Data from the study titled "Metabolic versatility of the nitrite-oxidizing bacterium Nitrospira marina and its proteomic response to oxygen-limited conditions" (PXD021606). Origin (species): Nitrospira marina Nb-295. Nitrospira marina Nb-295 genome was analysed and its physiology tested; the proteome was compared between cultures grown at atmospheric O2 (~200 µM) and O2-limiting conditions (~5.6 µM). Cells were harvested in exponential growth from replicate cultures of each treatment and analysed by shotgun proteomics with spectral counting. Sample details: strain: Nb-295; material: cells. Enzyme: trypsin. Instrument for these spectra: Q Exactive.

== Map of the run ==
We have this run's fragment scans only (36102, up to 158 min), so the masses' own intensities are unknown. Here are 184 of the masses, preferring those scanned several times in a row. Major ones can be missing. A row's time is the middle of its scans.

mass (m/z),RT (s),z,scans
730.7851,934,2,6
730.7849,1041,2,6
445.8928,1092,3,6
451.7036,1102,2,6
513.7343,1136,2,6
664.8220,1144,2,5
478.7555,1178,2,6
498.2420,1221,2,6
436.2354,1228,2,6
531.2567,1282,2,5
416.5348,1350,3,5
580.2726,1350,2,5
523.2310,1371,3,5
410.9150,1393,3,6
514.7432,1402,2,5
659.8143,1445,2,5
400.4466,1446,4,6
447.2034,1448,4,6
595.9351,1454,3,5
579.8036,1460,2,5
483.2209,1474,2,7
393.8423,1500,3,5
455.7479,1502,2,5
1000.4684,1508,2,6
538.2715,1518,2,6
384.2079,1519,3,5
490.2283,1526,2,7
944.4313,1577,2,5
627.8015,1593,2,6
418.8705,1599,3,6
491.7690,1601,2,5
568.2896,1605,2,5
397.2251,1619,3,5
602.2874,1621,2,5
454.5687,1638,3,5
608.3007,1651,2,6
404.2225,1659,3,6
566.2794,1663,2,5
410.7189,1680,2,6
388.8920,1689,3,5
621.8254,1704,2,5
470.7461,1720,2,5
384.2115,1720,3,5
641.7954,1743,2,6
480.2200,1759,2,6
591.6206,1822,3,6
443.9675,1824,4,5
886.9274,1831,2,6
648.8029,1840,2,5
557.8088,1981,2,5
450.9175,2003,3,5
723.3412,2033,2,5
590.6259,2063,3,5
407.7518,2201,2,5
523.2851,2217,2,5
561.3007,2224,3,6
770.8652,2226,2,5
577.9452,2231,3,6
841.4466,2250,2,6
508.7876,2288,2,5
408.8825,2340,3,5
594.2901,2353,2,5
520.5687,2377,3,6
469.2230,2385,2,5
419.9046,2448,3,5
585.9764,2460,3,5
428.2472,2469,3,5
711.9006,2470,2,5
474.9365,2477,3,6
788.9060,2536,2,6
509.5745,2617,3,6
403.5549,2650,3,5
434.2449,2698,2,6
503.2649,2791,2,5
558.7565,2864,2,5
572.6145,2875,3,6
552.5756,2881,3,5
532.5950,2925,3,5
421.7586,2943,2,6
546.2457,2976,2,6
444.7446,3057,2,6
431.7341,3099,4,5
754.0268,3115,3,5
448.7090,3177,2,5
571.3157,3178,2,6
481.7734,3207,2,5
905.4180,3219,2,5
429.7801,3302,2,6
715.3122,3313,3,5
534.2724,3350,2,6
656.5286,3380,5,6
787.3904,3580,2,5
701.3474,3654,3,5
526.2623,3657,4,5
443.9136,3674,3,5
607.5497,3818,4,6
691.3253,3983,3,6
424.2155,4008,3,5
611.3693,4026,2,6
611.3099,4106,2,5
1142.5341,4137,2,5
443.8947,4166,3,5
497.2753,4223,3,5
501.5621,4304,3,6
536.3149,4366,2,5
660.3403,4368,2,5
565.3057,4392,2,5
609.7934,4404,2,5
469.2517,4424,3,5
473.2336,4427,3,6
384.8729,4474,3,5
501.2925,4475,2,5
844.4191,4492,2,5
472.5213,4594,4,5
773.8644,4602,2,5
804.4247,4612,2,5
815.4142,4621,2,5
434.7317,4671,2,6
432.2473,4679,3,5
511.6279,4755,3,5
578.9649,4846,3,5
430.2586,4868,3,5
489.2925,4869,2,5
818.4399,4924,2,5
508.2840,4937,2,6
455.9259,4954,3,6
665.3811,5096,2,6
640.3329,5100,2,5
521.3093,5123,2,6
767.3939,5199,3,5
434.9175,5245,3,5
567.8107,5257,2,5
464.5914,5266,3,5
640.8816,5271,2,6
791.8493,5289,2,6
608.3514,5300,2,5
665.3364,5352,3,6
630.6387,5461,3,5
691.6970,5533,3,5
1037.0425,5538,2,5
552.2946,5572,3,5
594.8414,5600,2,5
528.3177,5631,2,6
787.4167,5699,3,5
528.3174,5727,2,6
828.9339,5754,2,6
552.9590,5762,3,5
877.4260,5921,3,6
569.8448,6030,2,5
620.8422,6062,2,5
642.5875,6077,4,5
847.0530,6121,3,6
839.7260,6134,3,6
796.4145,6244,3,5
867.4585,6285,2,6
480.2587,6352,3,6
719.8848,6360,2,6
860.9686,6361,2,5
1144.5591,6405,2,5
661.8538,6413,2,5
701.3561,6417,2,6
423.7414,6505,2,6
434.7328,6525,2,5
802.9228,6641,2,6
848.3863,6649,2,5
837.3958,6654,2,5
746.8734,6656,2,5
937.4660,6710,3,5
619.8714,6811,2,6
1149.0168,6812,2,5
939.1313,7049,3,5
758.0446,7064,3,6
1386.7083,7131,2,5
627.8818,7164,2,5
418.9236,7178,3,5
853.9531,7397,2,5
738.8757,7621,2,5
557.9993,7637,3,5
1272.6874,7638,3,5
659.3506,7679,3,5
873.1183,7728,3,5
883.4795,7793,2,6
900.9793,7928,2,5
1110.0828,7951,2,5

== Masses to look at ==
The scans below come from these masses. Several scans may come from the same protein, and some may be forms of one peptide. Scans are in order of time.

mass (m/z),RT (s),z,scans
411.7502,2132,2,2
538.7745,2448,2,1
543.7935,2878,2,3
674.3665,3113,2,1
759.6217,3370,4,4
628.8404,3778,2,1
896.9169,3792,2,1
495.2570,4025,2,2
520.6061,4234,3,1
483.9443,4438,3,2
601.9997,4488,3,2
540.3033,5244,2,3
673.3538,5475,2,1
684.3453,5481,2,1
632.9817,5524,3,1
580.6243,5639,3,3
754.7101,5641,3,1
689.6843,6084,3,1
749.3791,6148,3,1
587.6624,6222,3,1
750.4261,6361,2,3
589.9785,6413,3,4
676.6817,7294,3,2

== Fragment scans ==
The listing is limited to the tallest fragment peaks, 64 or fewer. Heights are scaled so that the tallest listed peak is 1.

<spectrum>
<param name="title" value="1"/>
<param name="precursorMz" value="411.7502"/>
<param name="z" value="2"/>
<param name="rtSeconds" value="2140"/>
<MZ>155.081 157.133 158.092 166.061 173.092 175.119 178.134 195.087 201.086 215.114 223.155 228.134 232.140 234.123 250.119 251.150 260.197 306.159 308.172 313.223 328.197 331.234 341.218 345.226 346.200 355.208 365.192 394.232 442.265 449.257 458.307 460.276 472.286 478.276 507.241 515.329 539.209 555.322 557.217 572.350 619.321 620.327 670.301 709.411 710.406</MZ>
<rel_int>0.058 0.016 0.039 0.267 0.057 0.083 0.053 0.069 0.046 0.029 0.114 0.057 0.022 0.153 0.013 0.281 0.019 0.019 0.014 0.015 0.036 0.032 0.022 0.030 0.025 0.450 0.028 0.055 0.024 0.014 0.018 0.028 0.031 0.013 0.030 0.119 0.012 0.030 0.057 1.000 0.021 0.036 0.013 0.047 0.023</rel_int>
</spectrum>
ID: IHGGLLGR (confident)
From: Bifunctional purine biosynthesis protein PurH (purH, A0ABM8RSK6, Nitrospira defluvii)
Fragment annotation: 175.119 y1 | 232.140 y2 | 345.226 y3 | 458.307 y4 | 515.329 y5 | 572.350 y6 | 709.411 y7 | 355.208 y7^2 | 251.150 b2 | 308.172 b3 | 365.192 b4 | 478.276 b5 | 158.092 y1-NH3 | 215.114 y2-NH3 | 328.197 y3-NH3 | 555.322 y6-NH3 | 223.155 a2 | 195.087 int(HG) | 228.134 int(GGL) | 341.218 int(GGLL)

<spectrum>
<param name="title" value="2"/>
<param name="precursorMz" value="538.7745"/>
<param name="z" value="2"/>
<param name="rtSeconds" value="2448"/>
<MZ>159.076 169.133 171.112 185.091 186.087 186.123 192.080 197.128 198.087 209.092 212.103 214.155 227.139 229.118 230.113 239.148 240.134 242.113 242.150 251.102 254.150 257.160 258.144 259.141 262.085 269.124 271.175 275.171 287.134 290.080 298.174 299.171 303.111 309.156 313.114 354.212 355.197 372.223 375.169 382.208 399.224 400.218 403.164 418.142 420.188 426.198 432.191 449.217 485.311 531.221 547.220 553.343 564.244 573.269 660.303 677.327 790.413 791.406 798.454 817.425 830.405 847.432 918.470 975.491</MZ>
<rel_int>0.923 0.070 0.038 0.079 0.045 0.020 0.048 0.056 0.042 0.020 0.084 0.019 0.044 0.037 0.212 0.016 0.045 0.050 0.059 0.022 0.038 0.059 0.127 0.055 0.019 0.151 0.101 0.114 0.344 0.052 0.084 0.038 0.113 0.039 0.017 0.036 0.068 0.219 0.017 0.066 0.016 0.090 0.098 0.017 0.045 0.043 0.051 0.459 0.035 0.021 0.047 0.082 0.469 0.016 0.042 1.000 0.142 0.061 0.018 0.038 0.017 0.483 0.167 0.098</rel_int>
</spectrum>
ID: TGAGILDC[Propionamide]QK (probable)
From: Elongation factor Ts (tsf, A0A0K2GC36, Nitrospira moscoviensis)
Fragment annotation: 275.171 y2 | 449.217 y3 | 564.244 y4 | 677.327 y5 | 790.413 y6 | 847.432 y7 | 918.470 y8 | 975.491 y9 | 159.076 b2 | 230.113 b3 | 287.134 b4 | 400.218 b5 | 257.160 y2-H2O | 258.144 y2-NH3 | 432.191 y3-NH3 | 547.220 y4-NH3 | 660.303 y5-NH3 | 830.405 y7-NH3 | 212.103 b3-H2O | 269.124 b4-H2O | 382.208 b5-H2O | 259.141 a4 | 372.223 a5 | 171.112 int(GI) | 186.087 int(GAG) | 229.118 int(LD) | 242.150 int(AGI) | 262.085 int(DC[Propionamide]-CO) | 290.080 int(DC[Propionamide]) | 299.171 int(GAGI) | 303.111 int(C[Propionamide]Q) | 399.224 int(GILD) | 403.164 int(LDC[Propionamide]) | 531.221 int(LDC[Propionamide]Q)

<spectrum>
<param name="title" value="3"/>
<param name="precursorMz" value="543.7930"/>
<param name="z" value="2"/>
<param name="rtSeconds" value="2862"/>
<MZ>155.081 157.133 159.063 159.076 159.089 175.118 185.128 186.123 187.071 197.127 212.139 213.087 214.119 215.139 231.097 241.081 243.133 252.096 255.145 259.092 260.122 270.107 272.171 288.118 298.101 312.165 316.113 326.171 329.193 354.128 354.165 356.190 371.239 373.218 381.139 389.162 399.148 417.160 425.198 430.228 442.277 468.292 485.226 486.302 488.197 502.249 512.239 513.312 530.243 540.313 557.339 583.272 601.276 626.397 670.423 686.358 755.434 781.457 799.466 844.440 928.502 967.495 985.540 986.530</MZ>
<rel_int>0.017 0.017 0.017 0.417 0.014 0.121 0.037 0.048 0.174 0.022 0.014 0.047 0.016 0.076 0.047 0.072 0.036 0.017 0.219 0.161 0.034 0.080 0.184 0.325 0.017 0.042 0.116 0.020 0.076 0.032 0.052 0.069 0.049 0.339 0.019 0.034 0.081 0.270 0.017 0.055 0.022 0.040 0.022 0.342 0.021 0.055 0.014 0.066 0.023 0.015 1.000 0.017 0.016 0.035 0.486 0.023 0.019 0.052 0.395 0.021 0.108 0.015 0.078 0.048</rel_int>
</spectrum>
ID: not identified

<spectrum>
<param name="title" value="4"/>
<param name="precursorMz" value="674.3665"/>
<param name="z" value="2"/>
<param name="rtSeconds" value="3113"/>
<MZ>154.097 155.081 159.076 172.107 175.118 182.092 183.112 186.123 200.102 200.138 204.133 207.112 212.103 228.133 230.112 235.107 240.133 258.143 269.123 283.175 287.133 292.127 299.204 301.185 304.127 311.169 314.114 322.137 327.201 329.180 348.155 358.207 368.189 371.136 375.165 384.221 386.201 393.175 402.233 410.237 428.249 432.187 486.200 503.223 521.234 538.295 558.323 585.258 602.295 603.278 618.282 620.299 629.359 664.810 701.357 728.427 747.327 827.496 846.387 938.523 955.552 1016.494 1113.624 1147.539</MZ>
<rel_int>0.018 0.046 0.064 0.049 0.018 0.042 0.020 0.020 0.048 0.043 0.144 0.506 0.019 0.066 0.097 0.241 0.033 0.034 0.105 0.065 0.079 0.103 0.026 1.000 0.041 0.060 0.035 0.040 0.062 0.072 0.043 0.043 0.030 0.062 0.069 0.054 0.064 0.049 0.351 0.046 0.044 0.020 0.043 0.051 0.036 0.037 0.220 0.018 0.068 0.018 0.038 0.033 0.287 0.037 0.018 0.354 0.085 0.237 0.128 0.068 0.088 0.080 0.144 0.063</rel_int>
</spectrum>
ID: AYGTQVVAGVTPGK (confident)
From: Succinate--CoA ligase [ADP-forming] subunit alpha (sucD, A0ABM8QH28, Nitrospira defluvii)
Fragment annotation: 204.133 y2 | 301.185 y3 | 402.233 y4 | 558.323 y6 | 629.359 y7 | 728.427 y8 | 827.496 y9 | 955.552 y10 | 1113.624 y12 | 235.107 b2 | 292.127 b3 | 393.175 b4 | 521.234 b5 | 620.299 b6 | 186.123 y2-H2O | 283.175 y3-H2O | 384.221 y4-H2O | 938.523 y10-NH3 | 375.165 b4-H2O | 503.223 b5-H2O | 602.295 b6-H2O | 603.278 b6-NH3 | 701.357 b7-H2O | 207.112 a2 | 155.081 int(PG) | 159.076 int(GT) | 200.138 int(QV-CO) | 212.103 int(TQ-H2O) | 228.133 int(QV) | 230.112 int(TQ) | 240.133 int(GVT-H2O) | 258.143 int(GVT) | 269.123 int(GTQ-H2O) | 287.133 int(GTQ) | 304.127 int(YGT-H2O) | 311.169 int(TQV-H2O) | 322.137 int(YGT) | 327.201 int(QVV) | 329.180 int(TQV) | 386.201 int(GTQV) | 428.249 int(TQVV)

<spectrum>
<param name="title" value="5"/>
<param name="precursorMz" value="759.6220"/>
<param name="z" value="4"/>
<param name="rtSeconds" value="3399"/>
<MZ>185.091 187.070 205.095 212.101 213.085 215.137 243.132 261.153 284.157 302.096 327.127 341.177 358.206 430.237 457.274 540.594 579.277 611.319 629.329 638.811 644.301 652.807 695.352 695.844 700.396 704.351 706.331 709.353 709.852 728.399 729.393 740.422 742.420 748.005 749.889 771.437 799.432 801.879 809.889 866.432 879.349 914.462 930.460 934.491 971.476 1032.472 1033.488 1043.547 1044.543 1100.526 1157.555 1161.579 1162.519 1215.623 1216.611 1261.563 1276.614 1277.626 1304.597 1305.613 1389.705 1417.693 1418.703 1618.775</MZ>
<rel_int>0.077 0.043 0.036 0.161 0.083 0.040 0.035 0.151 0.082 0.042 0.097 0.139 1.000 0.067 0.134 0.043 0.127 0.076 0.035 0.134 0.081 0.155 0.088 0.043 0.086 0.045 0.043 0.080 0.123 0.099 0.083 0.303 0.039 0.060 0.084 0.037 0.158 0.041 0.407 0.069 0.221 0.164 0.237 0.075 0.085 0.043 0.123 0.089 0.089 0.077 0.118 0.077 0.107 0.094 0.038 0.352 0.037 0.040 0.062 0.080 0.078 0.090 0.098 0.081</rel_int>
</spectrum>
ID: no peptide assigned

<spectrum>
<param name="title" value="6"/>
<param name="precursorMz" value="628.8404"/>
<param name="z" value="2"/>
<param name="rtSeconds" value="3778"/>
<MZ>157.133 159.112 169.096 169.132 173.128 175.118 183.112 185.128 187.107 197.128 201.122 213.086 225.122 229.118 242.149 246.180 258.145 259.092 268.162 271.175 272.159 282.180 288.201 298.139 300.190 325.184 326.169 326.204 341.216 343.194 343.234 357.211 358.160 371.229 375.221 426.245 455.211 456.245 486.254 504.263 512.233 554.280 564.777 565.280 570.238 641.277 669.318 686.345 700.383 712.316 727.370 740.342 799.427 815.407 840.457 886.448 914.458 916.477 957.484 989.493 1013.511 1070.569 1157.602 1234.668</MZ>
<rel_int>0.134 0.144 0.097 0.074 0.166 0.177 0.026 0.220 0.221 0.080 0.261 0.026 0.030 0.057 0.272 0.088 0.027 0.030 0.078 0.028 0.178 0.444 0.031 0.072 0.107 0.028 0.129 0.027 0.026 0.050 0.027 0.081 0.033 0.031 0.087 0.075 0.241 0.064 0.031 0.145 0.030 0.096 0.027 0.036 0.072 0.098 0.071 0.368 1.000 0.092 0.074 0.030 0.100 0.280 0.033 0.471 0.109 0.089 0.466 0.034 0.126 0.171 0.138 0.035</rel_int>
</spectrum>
ID: VSLAADPVEEVK (confident)
From: 4-hydroxy-3-methylbut-2-en-1-yl diphosphate synthase (flavodoxin) (ispG, D8PBM7, Nitrospira defluvii)
Fragment annotation: 246.180 y2 | 375.221 y3 | 504.263 y4 | 700.383 y6 | 815.407 y7 | 886.448 y8 | 957.484 y9 | 1070.569 y10 | 1157.602 y11 | 187.107 b2 | 300.190 b3 | 371.229 b4 | 357.211 y3-H2O | 486.254 y4-H2O | 169.096 b2-H2O | 282.180 b3-H2O | 159.112 a2 | 343.234 a4 | 157.133 int(LA-CO) | 169.132 int(PV-CO) | 173.128 int(SL-CO) | 183.112 int(SL-H2O) | 185.128 int(LA) | 197.128 int(PV) | 201.122 int(SL) | 213.086 int(DP) | 229.118 int(VE) | 259.092 int(EE) | 272.159 int(SLA) | 326.169 int(PVE) | 343.194 int(SLAA) | 358.160 int(VEE) | 455.211 int(PVEE) | 554.280 int(PVEEV)

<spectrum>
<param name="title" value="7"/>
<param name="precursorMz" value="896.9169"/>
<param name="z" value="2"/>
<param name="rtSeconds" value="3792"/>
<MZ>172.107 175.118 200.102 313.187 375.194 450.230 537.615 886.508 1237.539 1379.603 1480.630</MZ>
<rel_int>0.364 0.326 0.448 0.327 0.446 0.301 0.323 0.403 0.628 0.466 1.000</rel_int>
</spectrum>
ID: QAITAAGSGC[Carbamidomethyl]MAAIDAER (probable)
From: Thioredoxin reductase (trxB, A0ABN7KF75, Nitrospira defluvii)
Fragment annotation: 175.118 y1 | 375.194 y3 | 1237.539 y12 | 1379.603 y14 | 1480.630 y15 | 200.102 b2 | 313.187 b3 | 172.107 a2

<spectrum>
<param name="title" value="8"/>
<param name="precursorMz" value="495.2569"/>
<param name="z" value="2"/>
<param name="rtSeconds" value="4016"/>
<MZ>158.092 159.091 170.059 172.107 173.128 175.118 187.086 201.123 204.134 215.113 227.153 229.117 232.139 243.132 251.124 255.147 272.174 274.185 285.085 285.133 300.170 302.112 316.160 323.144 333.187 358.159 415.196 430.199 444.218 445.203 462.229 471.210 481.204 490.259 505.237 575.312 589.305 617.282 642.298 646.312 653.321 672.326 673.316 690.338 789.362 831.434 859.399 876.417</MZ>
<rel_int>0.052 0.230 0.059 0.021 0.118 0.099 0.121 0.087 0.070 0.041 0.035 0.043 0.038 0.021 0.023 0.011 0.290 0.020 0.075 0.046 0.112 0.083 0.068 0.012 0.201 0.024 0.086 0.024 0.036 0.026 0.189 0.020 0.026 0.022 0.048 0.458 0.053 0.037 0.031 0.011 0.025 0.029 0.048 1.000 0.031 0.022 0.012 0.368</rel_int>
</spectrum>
ID: IWDIETGR (confident)
From: Uncharacterized protein (NIDE3282, D8PI85, Nitrospira defluvii)
Fragment annotation: 175.118 y1 | 232.139 y2 | 333.187 y3 | 462.229 y4 | 575.312 y5 | 690.338 y6 | 876.417 y7 | 300.170 b2 | 415.196 b3 | 158.092 y1-NH3 | 215.113 y2-NH3 | 316.160 y3-NH3 | 444.218 y4-H2O | 445.203 y4-NH3 | 672.326 y6-H2O | 673.316 y6-NH3 | 859.399 y7-NH3 | 430.199 y7-NH3^2 | 272.174 a2 | 201.123 int(DI-CO) | 229.117 int(DI) | 243.132 int(IE) | 302.112 int(WD) | 358.159 int(DIE) | 159.091 imm W

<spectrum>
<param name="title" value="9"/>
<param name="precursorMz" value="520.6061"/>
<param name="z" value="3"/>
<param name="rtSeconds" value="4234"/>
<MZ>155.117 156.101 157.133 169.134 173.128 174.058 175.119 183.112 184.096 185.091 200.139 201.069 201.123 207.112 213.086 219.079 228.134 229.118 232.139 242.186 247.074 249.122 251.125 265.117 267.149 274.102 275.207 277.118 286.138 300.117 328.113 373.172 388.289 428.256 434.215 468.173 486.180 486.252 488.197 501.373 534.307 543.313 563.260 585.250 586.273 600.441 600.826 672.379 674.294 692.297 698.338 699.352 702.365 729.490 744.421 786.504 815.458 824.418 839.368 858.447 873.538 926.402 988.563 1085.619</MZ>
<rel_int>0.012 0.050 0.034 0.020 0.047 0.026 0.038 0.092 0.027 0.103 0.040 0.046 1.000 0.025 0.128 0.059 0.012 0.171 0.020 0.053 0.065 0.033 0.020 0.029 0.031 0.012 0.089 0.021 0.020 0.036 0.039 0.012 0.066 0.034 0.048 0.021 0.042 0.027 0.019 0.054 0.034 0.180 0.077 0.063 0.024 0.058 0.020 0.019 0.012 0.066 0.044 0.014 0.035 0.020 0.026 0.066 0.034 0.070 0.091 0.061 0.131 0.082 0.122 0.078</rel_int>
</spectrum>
ID: DLMDPDTGDVILKK (confident)
From: DNA-directed RNA polymerase subunit beta (rpoB, A0A0K2GAJ6, Nitrospira moscoviensis)
Fragment annotation: 275.207 y2 | 388.289 y3 | 501.373 y4 | 600.441 y5 | 873.538 y8 | 988.563 y9 | 1085.619 y10 | 543.313 y10^2 | 600.826 y11^2 | 229.118 b2 | 534.307 y10-H2O^2 | 698.338 b13-H2O^2 | 201.123 a2 | 185.091 int(DP-CO) | 213.086 int(DP) | 219.079 int(MD-CO) | 242.186 int(LK) | 247.074 int(MD) | 274.102 int(DTG) | 328.113 int(DPD) | 373.172 int(TGDV) | 486.180 int(PDTGD) | 585.250 int(PDTGDV)

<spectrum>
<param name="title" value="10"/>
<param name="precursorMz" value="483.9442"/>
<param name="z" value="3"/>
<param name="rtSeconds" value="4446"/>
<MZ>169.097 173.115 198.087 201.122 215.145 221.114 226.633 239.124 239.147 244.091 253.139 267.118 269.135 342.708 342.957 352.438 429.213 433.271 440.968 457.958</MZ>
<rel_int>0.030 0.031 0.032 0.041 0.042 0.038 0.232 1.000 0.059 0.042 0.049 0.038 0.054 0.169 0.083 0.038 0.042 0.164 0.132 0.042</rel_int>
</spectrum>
ID: unidentified

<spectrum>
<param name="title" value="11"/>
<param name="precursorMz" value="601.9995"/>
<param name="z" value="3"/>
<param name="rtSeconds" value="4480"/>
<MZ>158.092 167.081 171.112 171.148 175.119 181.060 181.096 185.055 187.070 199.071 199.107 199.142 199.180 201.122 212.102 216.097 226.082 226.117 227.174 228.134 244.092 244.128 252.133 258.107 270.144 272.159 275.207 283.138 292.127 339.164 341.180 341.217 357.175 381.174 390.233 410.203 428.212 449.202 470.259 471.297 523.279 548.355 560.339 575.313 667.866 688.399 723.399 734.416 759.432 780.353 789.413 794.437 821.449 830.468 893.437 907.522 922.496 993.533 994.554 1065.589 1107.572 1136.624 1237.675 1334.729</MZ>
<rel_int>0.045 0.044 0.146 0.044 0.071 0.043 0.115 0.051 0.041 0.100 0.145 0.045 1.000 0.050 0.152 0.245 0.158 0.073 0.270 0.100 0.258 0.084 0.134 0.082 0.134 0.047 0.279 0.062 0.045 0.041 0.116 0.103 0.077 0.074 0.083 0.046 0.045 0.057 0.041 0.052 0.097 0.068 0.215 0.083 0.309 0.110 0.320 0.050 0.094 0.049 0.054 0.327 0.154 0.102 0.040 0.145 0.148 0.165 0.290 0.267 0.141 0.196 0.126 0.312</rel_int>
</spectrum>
ID: IINEPTAASLAYGLDKK (confident)
From: Chaperone protein DnaK (dnaK, D8PE01, Nitrospira defluvii)
Fragment annotation: 275.207 y2 | 390.233 y3 | 560.339 y5 | 723.399 y6 | 794.437 y7 | 907.522 y8 | 994.554 y9 | 1065.589 y10 | 1136.624 y11 | 1237.675 y12 | 1334.729 y13 | 667.866 y13^2 | 789.413 y15^2 | 227.174 b2 | 341.217 b3 | 470.259 b4 | 272.159 y5-NH3^2 | 199.180 a2 | 171.112 int(GL) | 181.096 int(PT-H2O) | 199.107 int(PT) | 201.122 int(SL) | 216.097 int(NE-CO) | 226.082 int(NE-H2O) | 228.134 int(IN) | 244.092 int(NE) | 244.128 int(DK) | 252.133 int(PTA-H2O) | 270.144 int(PTA) | 292.127 int(AYG) | 339.164 int(INE-H2O) | 341.180 int(PTAA) | 357.175 int(INE) | 428.212 int(PTAAS) | 449.202 int(YGLD)

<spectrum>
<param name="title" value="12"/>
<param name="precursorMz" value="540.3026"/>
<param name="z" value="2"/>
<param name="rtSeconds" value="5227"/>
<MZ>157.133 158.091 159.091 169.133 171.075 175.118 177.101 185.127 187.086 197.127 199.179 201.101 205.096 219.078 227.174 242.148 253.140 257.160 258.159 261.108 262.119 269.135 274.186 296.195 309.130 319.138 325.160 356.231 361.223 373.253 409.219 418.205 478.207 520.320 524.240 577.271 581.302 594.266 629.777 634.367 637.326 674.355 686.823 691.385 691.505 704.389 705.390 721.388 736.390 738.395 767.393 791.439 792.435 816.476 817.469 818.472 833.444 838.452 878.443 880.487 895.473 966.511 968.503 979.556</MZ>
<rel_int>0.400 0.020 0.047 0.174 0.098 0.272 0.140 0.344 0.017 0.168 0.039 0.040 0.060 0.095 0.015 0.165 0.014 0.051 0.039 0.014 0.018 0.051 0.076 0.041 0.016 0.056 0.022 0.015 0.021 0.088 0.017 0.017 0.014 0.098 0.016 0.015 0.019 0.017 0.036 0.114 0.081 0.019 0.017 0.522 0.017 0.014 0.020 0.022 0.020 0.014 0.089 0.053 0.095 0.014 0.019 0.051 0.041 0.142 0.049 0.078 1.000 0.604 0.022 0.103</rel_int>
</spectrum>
ID: IAGFGNFVVR (confident)
From: Integration host factor subunit alpha (ihfA, A0A0K2GJN3, Nitrospira moscoviensis)
Fragment annotation: 175.118 y1 | 274.186 y2 | 373.253 y3 | 520.320 y4 | 634.367 y5 | 691.385 y6 | 838.452 y7 | 895.473 y8 | 966.511 y9 | 185.127 b2 | 242.148 b3 | 158.091 y1-NH3 | 257.160 y2-NH3 | 356.231 y3-NH3 | 674.355 y6-NH3 | 878.443 y8-NH3 | 157.133 a2 | 177.101 int(GF-CO) | 205.096 int(GF) | 262.119 int(NF) | 319.138 int(FGN) | 418.205 int(GNFV)

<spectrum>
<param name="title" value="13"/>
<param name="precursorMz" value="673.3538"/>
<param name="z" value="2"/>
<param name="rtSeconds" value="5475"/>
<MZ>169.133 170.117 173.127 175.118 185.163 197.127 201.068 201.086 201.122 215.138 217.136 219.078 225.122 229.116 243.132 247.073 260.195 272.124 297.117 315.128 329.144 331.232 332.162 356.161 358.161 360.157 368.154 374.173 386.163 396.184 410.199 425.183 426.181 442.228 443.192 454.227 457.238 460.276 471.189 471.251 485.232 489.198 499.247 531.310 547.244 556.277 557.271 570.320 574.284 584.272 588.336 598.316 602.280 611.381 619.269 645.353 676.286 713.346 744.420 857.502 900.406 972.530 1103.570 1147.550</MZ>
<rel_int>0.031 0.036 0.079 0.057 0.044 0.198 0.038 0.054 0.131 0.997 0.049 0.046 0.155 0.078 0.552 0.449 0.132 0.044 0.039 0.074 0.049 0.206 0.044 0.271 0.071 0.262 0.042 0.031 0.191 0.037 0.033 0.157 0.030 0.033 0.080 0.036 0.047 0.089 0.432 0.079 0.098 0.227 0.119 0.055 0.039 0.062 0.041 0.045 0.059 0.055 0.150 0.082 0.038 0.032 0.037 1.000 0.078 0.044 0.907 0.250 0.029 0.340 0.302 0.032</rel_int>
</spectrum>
ID: ELMDIVGGAEALK (confident)
From: ATP synthase gamma chain (atpG, A0A0K2G6Y5, Nitrospira moscoviensis)
Fragment annotation: 260.195 y2 | 331.232 y3 | 460.276 y4 | 531.310 y5 | 588.336 y6 | 645.353 y7 | 744.420 y8 | 857.502 y9 | 972.530 y10 | 1103.570 y11 | 243.132 b2 | 374.173 b3 | 489.198 b4 | 602.280 b5 | 570.320 y6-H2O | 225.122 b2-H2O | 356.161 b3-H2O | 471.189 b4-H2O | 584.272 b5-H2O | 215.138 a2 | 574.284 a5 | 201.086 int(AE) | 201.122 int(DI-CO) | 219.078 int(MD-CO) | 229.116 int(DI) | 247.073 int(MD) | 272.124 int(AEA) | 315.128 int(GGAE) | 329.144 int(GAEA) | 360.157 int(LMD)

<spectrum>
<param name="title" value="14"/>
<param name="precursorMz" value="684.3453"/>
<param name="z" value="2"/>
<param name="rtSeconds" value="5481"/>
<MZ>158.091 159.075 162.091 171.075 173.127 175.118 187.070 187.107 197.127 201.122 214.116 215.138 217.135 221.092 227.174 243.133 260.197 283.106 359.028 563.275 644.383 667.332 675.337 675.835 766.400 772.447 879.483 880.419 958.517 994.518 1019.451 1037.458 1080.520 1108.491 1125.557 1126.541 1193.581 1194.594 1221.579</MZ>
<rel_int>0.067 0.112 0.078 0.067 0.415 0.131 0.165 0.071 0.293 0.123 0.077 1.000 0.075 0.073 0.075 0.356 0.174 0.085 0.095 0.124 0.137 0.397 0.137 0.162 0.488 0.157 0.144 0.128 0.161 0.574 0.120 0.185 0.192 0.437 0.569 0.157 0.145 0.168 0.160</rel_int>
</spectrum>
Compared with scan 13, the neutral mass is about 21.98 Da heavier. Recurring here: scan 13's b2 and y2. Shifted by that mass: scan 13's y7 to 667.332, y8 to 766.400, y9 to 879.483, y10 to 994.518, y11 to 1125.557.
ID: ELMDIVGGAEALK with a sodium ion in place of a proton (+21.982 Da) (unlocalised) (probable)
From: ATP synthase gamma chain (atpG, A0A0K2G6Y5, Nitrospira moscoviensis)
Fragment annotation: 260.197 y2 | 667.332 y7 | 766.400 y8 | 879.483 y9 | 994.518 y10 | 1125.557 y11 | 563.275 y11^2 | 243.133 b2 | 1037.458 b10 | 1108.491 b11 | 1221.579 b12 | 1019.451 b10-H2O | 215.138 a2 | 1193.581 a12 | 675.337 prec-H2O^2 | 675.835 prec-NH3^2 | 214.116 int(VGG) | 1194.594 a12 M+1

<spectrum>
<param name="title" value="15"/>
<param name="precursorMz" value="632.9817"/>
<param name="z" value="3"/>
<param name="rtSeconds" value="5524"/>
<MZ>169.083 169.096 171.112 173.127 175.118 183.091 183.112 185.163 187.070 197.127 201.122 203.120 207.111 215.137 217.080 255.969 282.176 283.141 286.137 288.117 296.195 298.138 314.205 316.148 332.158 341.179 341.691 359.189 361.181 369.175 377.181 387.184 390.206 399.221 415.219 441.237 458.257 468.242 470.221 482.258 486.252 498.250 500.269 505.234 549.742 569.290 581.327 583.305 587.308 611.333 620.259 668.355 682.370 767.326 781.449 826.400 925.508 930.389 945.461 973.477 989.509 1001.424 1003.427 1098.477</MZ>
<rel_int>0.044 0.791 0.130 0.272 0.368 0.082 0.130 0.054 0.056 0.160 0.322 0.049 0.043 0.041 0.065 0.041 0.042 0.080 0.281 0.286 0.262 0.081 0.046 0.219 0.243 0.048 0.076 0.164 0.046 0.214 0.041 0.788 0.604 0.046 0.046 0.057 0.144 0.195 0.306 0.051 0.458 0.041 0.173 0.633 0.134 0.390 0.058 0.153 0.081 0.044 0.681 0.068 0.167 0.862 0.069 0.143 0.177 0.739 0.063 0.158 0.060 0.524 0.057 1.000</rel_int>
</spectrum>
ID: VTEAVVTVPAYFDDSQR (confident)
From: Chaperone protein DnaK (dnaK, D8PE01, Nitrospira defluvii)
Fragment annotation: 175.118 y1 | 390.206 y3 | 505.234 y4 | 620.259 y5 | 767.326 y6 | 930.389 y7 | 1001.424 y8 | 1098.477 y9 | 549.742 y9^2 | 201.122 b2 | 500.269 b5 | 183.112 b2-H2O | 482.258 b5-H2O | 581.327 b6-H2O | 682.370 b7-H2O | 173.127 a2 | 169.096 int(PA) | 171.112 int(AV) | 197.127 int(VP) | 332.158 int(PAY) | 399.221 int(EAVV)

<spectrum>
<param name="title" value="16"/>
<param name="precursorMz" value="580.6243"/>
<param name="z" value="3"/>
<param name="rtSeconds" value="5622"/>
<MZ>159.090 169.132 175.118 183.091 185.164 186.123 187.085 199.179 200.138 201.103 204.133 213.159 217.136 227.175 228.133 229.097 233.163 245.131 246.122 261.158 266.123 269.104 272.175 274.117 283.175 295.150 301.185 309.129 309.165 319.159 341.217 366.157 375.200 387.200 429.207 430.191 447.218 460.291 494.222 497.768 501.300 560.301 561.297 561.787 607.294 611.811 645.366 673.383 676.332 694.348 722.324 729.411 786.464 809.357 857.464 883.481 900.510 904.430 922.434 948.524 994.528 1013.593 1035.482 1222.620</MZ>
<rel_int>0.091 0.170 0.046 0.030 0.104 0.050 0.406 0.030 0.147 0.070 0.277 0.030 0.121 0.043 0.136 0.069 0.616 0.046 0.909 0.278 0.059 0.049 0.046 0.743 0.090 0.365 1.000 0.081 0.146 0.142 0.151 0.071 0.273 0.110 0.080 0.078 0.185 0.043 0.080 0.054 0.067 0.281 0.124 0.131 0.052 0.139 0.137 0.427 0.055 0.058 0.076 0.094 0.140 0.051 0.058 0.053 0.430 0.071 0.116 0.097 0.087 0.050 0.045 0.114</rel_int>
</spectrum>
ID: SWLMPMHQLDSLPGK (likely)
Fragment annotation: 204.133 y2 | 301.185 y3 | 501.300 y5 | 729.411 y7 | 857.464 y8 | 994.528 y9 | 497.768 y9^2 | 1222.620 y11 | 611.811 y11^2 | 274.117 b2 | 387.200 b3 | 186.123 y2-H2O | 283.175 y3-H2O | 246.122 a2 | 366.157 int(PMH) | 722.324 int(PMHQLD) | 159.090 imm W

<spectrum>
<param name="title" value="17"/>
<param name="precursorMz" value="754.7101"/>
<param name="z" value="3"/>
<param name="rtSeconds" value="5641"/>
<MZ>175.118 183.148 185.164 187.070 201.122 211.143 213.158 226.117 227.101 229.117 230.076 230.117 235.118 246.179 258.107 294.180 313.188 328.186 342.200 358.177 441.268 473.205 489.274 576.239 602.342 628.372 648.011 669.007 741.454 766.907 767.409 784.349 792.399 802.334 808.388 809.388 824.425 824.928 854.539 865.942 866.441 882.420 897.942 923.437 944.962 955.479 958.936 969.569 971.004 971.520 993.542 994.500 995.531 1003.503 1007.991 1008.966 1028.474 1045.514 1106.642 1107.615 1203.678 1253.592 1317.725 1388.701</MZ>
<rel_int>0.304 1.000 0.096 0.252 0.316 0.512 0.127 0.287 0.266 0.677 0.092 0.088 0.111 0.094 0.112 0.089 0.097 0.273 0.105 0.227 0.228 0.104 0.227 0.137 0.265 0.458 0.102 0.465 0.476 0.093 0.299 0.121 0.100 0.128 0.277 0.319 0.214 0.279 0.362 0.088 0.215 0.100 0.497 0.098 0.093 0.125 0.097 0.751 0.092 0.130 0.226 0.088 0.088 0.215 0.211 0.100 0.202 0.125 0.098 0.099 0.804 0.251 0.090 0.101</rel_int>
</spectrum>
ID: AGEPLM[Oxidation]DGSANPHDILDVLGPK (confident)
From: DNA-directed RNA polymerase subunit beta' (rpoC, D8PCU5, Nitrospira defluvii)
Fragment annotation: 628.372 y6 | 741.454 y7 | 854.539 y8 | 969.569 y9 | 1203.678 y11 | 602.342 y11^2 | 1317.725 y12 | 766.907 y15^2 | 824.425 y16^2 | 897.942 y17^2 | 669.007 y19^3 | 258.107 b3 | 865.942 y17-CH4SO^2 | 994.500 y19-NH3^2 | 230.117 a3 | 328.186 int(LDV) | 473.205 int(PLM[Oxidation]D) | 824.928 y16^2 M+1

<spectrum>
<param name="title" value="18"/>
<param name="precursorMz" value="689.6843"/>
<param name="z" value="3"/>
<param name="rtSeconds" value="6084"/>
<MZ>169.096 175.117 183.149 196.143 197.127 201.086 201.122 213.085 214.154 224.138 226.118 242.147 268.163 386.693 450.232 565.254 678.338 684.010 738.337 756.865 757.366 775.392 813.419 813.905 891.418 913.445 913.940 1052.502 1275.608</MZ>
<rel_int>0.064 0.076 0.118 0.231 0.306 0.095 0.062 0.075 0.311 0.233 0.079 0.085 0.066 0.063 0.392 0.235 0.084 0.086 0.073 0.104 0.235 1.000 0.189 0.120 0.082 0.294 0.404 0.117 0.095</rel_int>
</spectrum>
ID: QLAELGIYPAVDPLDSTSR, carrying a sodium ion in place of a proton (+21.982 Da) at an undetermined site (possible)
From: ATP synthase subunit beta (atpD, A0ABN7KQ02, Nitrospira defluvii), if the peptide is right
Fragment annotation: 175.117 y1 | 450.232 y4 | 565.254 y5 | 678.338 y6 | 775.392 y7 | 756.865 y14^2 | 913.445 y17^2 | 242.147 b2 | 224.138 b2-H2O | 1275.608 b12-NH3 | 214.154 a2 | 684.010 prec-NH3^3 | 169.096 int(PA) | 201.086 int(AE) | 268.163 int(PAV) | 913.940 y17^2 M+1

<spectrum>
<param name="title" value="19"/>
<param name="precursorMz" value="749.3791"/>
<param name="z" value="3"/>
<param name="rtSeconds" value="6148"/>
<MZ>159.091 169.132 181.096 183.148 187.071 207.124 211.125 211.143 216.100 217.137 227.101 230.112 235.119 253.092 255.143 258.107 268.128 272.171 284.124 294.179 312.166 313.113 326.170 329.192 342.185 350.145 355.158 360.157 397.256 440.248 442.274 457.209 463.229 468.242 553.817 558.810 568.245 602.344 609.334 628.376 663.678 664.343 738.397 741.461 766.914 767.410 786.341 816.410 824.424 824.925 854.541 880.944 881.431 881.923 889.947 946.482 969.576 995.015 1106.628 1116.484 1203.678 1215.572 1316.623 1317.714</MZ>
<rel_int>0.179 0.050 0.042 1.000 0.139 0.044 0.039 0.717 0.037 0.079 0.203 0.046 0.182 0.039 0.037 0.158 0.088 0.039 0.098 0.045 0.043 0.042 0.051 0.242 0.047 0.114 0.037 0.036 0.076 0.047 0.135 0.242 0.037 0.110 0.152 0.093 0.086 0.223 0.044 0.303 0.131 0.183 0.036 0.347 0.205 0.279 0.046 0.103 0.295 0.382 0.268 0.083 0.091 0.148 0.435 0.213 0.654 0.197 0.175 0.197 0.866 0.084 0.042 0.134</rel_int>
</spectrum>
Relative to scan 17, this peptide measures about 15.99 Da lighter. Recurring here: that scan's y7, y8, y9, y11, y11^2, y12, y15^2 and y16^2. Moved by the same mass, divided by the ion's charge: that scan's y17^2 to 889.947, y19^3 to 663.678.
ID: AGEPLMDGSANPHDILDVLGPK (probable)
From: DNA-directed RNA polymerase subunit beta' (rpoC, D8PCU5, Nitrospira defluvii)
Fragment annotation: 628.376 y6 | 741.461 y7 | 854.541 y8 | 969.576 y9 | 1106.628 y10 | 553.817 y10^2 | 1203.678 y11 | 602.344 y11^2 | 1317.714 y12 | 738.397 y14^2 | 766.914 y15^2 | 824.424 y16^2 | 889.947 y17^2 | 946.482 y18^2 | 995.015 y19^2 | 663.678 y19^3 | 258.107 b3 | 355.158 b4 | 468.242 b5 | 880.944 y17-H2O^2 | 881.431 y17-NH3^2 | 230.112 a3 | 183.148 int(PL-CO) | 187.071 int(GE) | 207.124 int(PH-CO) | 211.143 int(PL) | 216.100 int(GSA) | 235.119 int(PH) | 284.124 int(GEP) | 342.185 int(PLM) | 767.410 y15^2 M+1 | 824.925 y16^2 M+1

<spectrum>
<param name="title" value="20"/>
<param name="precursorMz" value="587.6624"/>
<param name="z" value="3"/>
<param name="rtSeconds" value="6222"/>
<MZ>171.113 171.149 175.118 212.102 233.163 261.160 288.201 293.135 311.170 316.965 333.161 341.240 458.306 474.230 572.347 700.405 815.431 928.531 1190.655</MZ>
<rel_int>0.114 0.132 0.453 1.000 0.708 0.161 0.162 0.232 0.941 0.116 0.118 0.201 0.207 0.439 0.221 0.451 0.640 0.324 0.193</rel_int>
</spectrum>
ID: FIPNVYVIDQQGVIR (confident)
From: Thiol:disulfide interchange protein DsbE (NSPZN2_110024, A0ABM8R6X5, Nitrospira defluvii)
Fragment annotation: 175.118 y1 | 288.201 y2 | 572.347 y5 | 700.405 y6 | 815.431 y7 | 261.160 b2 | 233.163 a2 | 212.102 int(PN) | 311.170 int(PNV) | 474.230 int(PNVY)

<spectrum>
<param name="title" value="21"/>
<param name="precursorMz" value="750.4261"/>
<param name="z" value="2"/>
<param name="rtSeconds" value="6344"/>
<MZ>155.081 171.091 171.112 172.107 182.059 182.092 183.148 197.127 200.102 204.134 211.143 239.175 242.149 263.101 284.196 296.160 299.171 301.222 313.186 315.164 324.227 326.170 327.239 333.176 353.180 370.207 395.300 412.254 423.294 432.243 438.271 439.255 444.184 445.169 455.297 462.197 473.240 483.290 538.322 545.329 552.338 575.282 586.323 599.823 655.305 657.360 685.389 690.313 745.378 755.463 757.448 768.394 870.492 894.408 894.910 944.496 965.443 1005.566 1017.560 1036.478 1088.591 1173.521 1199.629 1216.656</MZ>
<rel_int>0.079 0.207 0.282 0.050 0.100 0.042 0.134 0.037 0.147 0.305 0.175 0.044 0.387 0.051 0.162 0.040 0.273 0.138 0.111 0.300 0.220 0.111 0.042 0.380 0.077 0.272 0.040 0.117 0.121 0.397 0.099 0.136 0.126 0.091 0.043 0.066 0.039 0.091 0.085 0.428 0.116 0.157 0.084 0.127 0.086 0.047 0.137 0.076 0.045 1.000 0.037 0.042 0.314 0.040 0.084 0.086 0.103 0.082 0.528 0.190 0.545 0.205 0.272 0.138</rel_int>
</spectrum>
ID: unidentified

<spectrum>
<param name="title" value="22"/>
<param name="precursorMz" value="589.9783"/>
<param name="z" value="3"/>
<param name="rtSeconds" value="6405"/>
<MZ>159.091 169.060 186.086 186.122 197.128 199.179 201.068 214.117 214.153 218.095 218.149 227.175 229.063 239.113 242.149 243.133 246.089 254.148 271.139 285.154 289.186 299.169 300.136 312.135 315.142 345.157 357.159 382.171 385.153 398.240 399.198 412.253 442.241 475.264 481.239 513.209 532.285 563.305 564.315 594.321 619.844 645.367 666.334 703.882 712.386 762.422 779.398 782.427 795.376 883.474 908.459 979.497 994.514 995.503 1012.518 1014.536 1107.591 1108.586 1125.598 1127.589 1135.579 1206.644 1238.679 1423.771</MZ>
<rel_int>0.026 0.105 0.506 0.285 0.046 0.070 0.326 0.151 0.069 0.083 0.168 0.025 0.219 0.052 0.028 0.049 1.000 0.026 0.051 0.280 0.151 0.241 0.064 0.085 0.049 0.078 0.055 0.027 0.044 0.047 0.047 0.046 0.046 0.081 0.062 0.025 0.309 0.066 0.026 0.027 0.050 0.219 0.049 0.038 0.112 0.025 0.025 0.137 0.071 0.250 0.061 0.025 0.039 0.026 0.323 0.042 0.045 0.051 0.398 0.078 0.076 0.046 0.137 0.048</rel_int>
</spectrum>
ID: MNVGQILETHLGWAAK (confident)
From: DNA-directed RNA polymerase subunit beta (rpoB, A0A0K2GAJ6, Nitrospira moscoviensis)
Fragment annotation: 218.149 y2 | 289.186 y3 | 475.264 y4 | 532.285 y5 | 645.367 y6 | 782.427 y7 | 883.474 y8 | 442.241 y8^2 | 1012.518 y9 | 1125.598 y10 | 563.305 y10^2 | 1238.679 y11 | 619.844 y11^2 | 1423.771 y13 | 712.386 y13^2 | 246.089 b2 | 345.157 b3 | 994.514 y9-H2O | 1107.591 y10-H2O | 229.063 b2-NH3 | 385.153 b4-NH3 | 513.209 b5-NH3 | 218.095 a2 | 186.086 int(GQ) | 186.122 int(NV-CO) | 199.179 int(IL-CO) | 214.117 int(NV) | 214.153 int(QI-CO) | 227.175 int(IL) | 239.113 int(TH) | 242.149 int(QI) | 243.133 int(LE) | 271.139 int(NVG) | 285.154 int(VGQ) | 299.169 int(GQI) | 315.142 int(GWA) | 398.240 int(VGQI) | 399.198 int(NVGQ) | 412.253 int(GQIL) | 481.239 int(LETH) | 159.091 imm W | 1108.586 y10-H2O M+1

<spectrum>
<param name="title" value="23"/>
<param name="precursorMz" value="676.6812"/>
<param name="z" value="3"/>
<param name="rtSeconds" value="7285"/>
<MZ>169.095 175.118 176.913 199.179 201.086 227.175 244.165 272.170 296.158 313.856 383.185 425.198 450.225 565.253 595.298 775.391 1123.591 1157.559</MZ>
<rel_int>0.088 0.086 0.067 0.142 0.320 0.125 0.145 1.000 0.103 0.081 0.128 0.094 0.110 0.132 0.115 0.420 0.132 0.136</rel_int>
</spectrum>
ID: [Gln->pyro-Glu]-QLAELGIYPAVDPLDSTSR (probable)
From: ATP synthase subunit beta (atpD, A0ABN7KQ02, Nitrospira defluvii)
Fragment annotation: 175.118 y1 | 450.225 y4 | 565.253 y5 | 775.391 y7 | 1157.559 y11 | 296.158 b3 | 425.198 b4 | 595.298 b6

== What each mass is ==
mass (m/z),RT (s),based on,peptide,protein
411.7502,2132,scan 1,IHGGLLGR,purH
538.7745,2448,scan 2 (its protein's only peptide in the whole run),TGAGILDC[Propionamide]QK,tsf (rests on one peptide)
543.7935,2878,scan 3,unassigned,-
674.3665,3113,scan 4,AYGTQVVAGVTPGK,sucD
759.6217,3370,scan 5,unassigned,-
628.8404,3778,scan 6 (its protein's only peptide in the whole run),VSLAADPVEEVK,ispG (rests on one peptide)
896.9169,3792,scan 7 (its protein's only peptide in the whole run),QAITAAGSGC[Carbamidomethyl]MAAIDAER,trxB (rests on one peptide)
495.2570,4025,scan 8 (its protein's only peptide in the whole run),IWDIETGR,Uncharacterized protein (D8PI85) (rests on one peptide)
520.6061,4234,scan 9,DLMDPDTGDVILKK,rpoB
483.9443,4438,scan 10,unassigned,-
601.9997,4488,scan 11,IINEPTAASLAYGLDKK,dnaK
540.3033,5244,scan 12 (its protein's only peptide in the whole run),IAGFGNFVVR,ihfA (rests on one peptide)
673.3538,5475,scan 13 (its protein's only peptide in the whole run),ELMDIVGGAEALK,atpG (rests on one peptide)
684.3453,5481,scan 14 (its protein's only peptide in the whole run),ELMDIVGGAEALK + a sodium ion in place of a proton (+21.982 Da) (site open),atpG (rests on one peptide)
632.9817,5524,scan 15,VTEAVVTVPAYFDDSQR,dnaK
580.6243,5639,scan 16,SWLMPMHQLDSLPGK (uncertain),-
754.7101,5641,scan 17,AGEPLM[Oxidation]DGSANPHDILDVLGPK,rpoC
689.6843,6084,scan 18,QLAELGIYPAVDPLDSTSR + a sodium ion in place of a proton (+21.982 Da) (site open) (only a guess),"atpD, if the peptide is right"
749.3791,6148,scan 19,AGEPLMDGSANPHDILDVLGPK,rpoC
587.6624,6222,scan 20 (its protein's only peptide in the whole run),FIPNVYVIDQQGVIR,Thiol:disulfide interchange protein DsbE (A0ABM8R6X5) (rests on one peptide)
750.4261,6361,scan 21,unassigned,-
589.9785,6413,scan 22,MNVGQILETHLGWAAK,rpoB
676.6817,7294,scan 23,[Gln->pyro-Glu]-QLAELGIYPAVDPLDSTSR,atpD

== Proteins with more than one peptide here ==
- Scans 9 and 22: 2 peptides of DNA-directed RNA polymerase subunit beta (rpoB, A0A0K2GAJ6, Nitrospira moscoviensis). These scans cover residues 995-1008 and 1135-1150 of its 1318 residues.
- Scans 11 and 15: 2 peptides of Chaperone protein DnaK (dnaK, D8PE01, Nitrospira defluvii). These scans cover residues 135-151 and 168-184 of its 643 residues.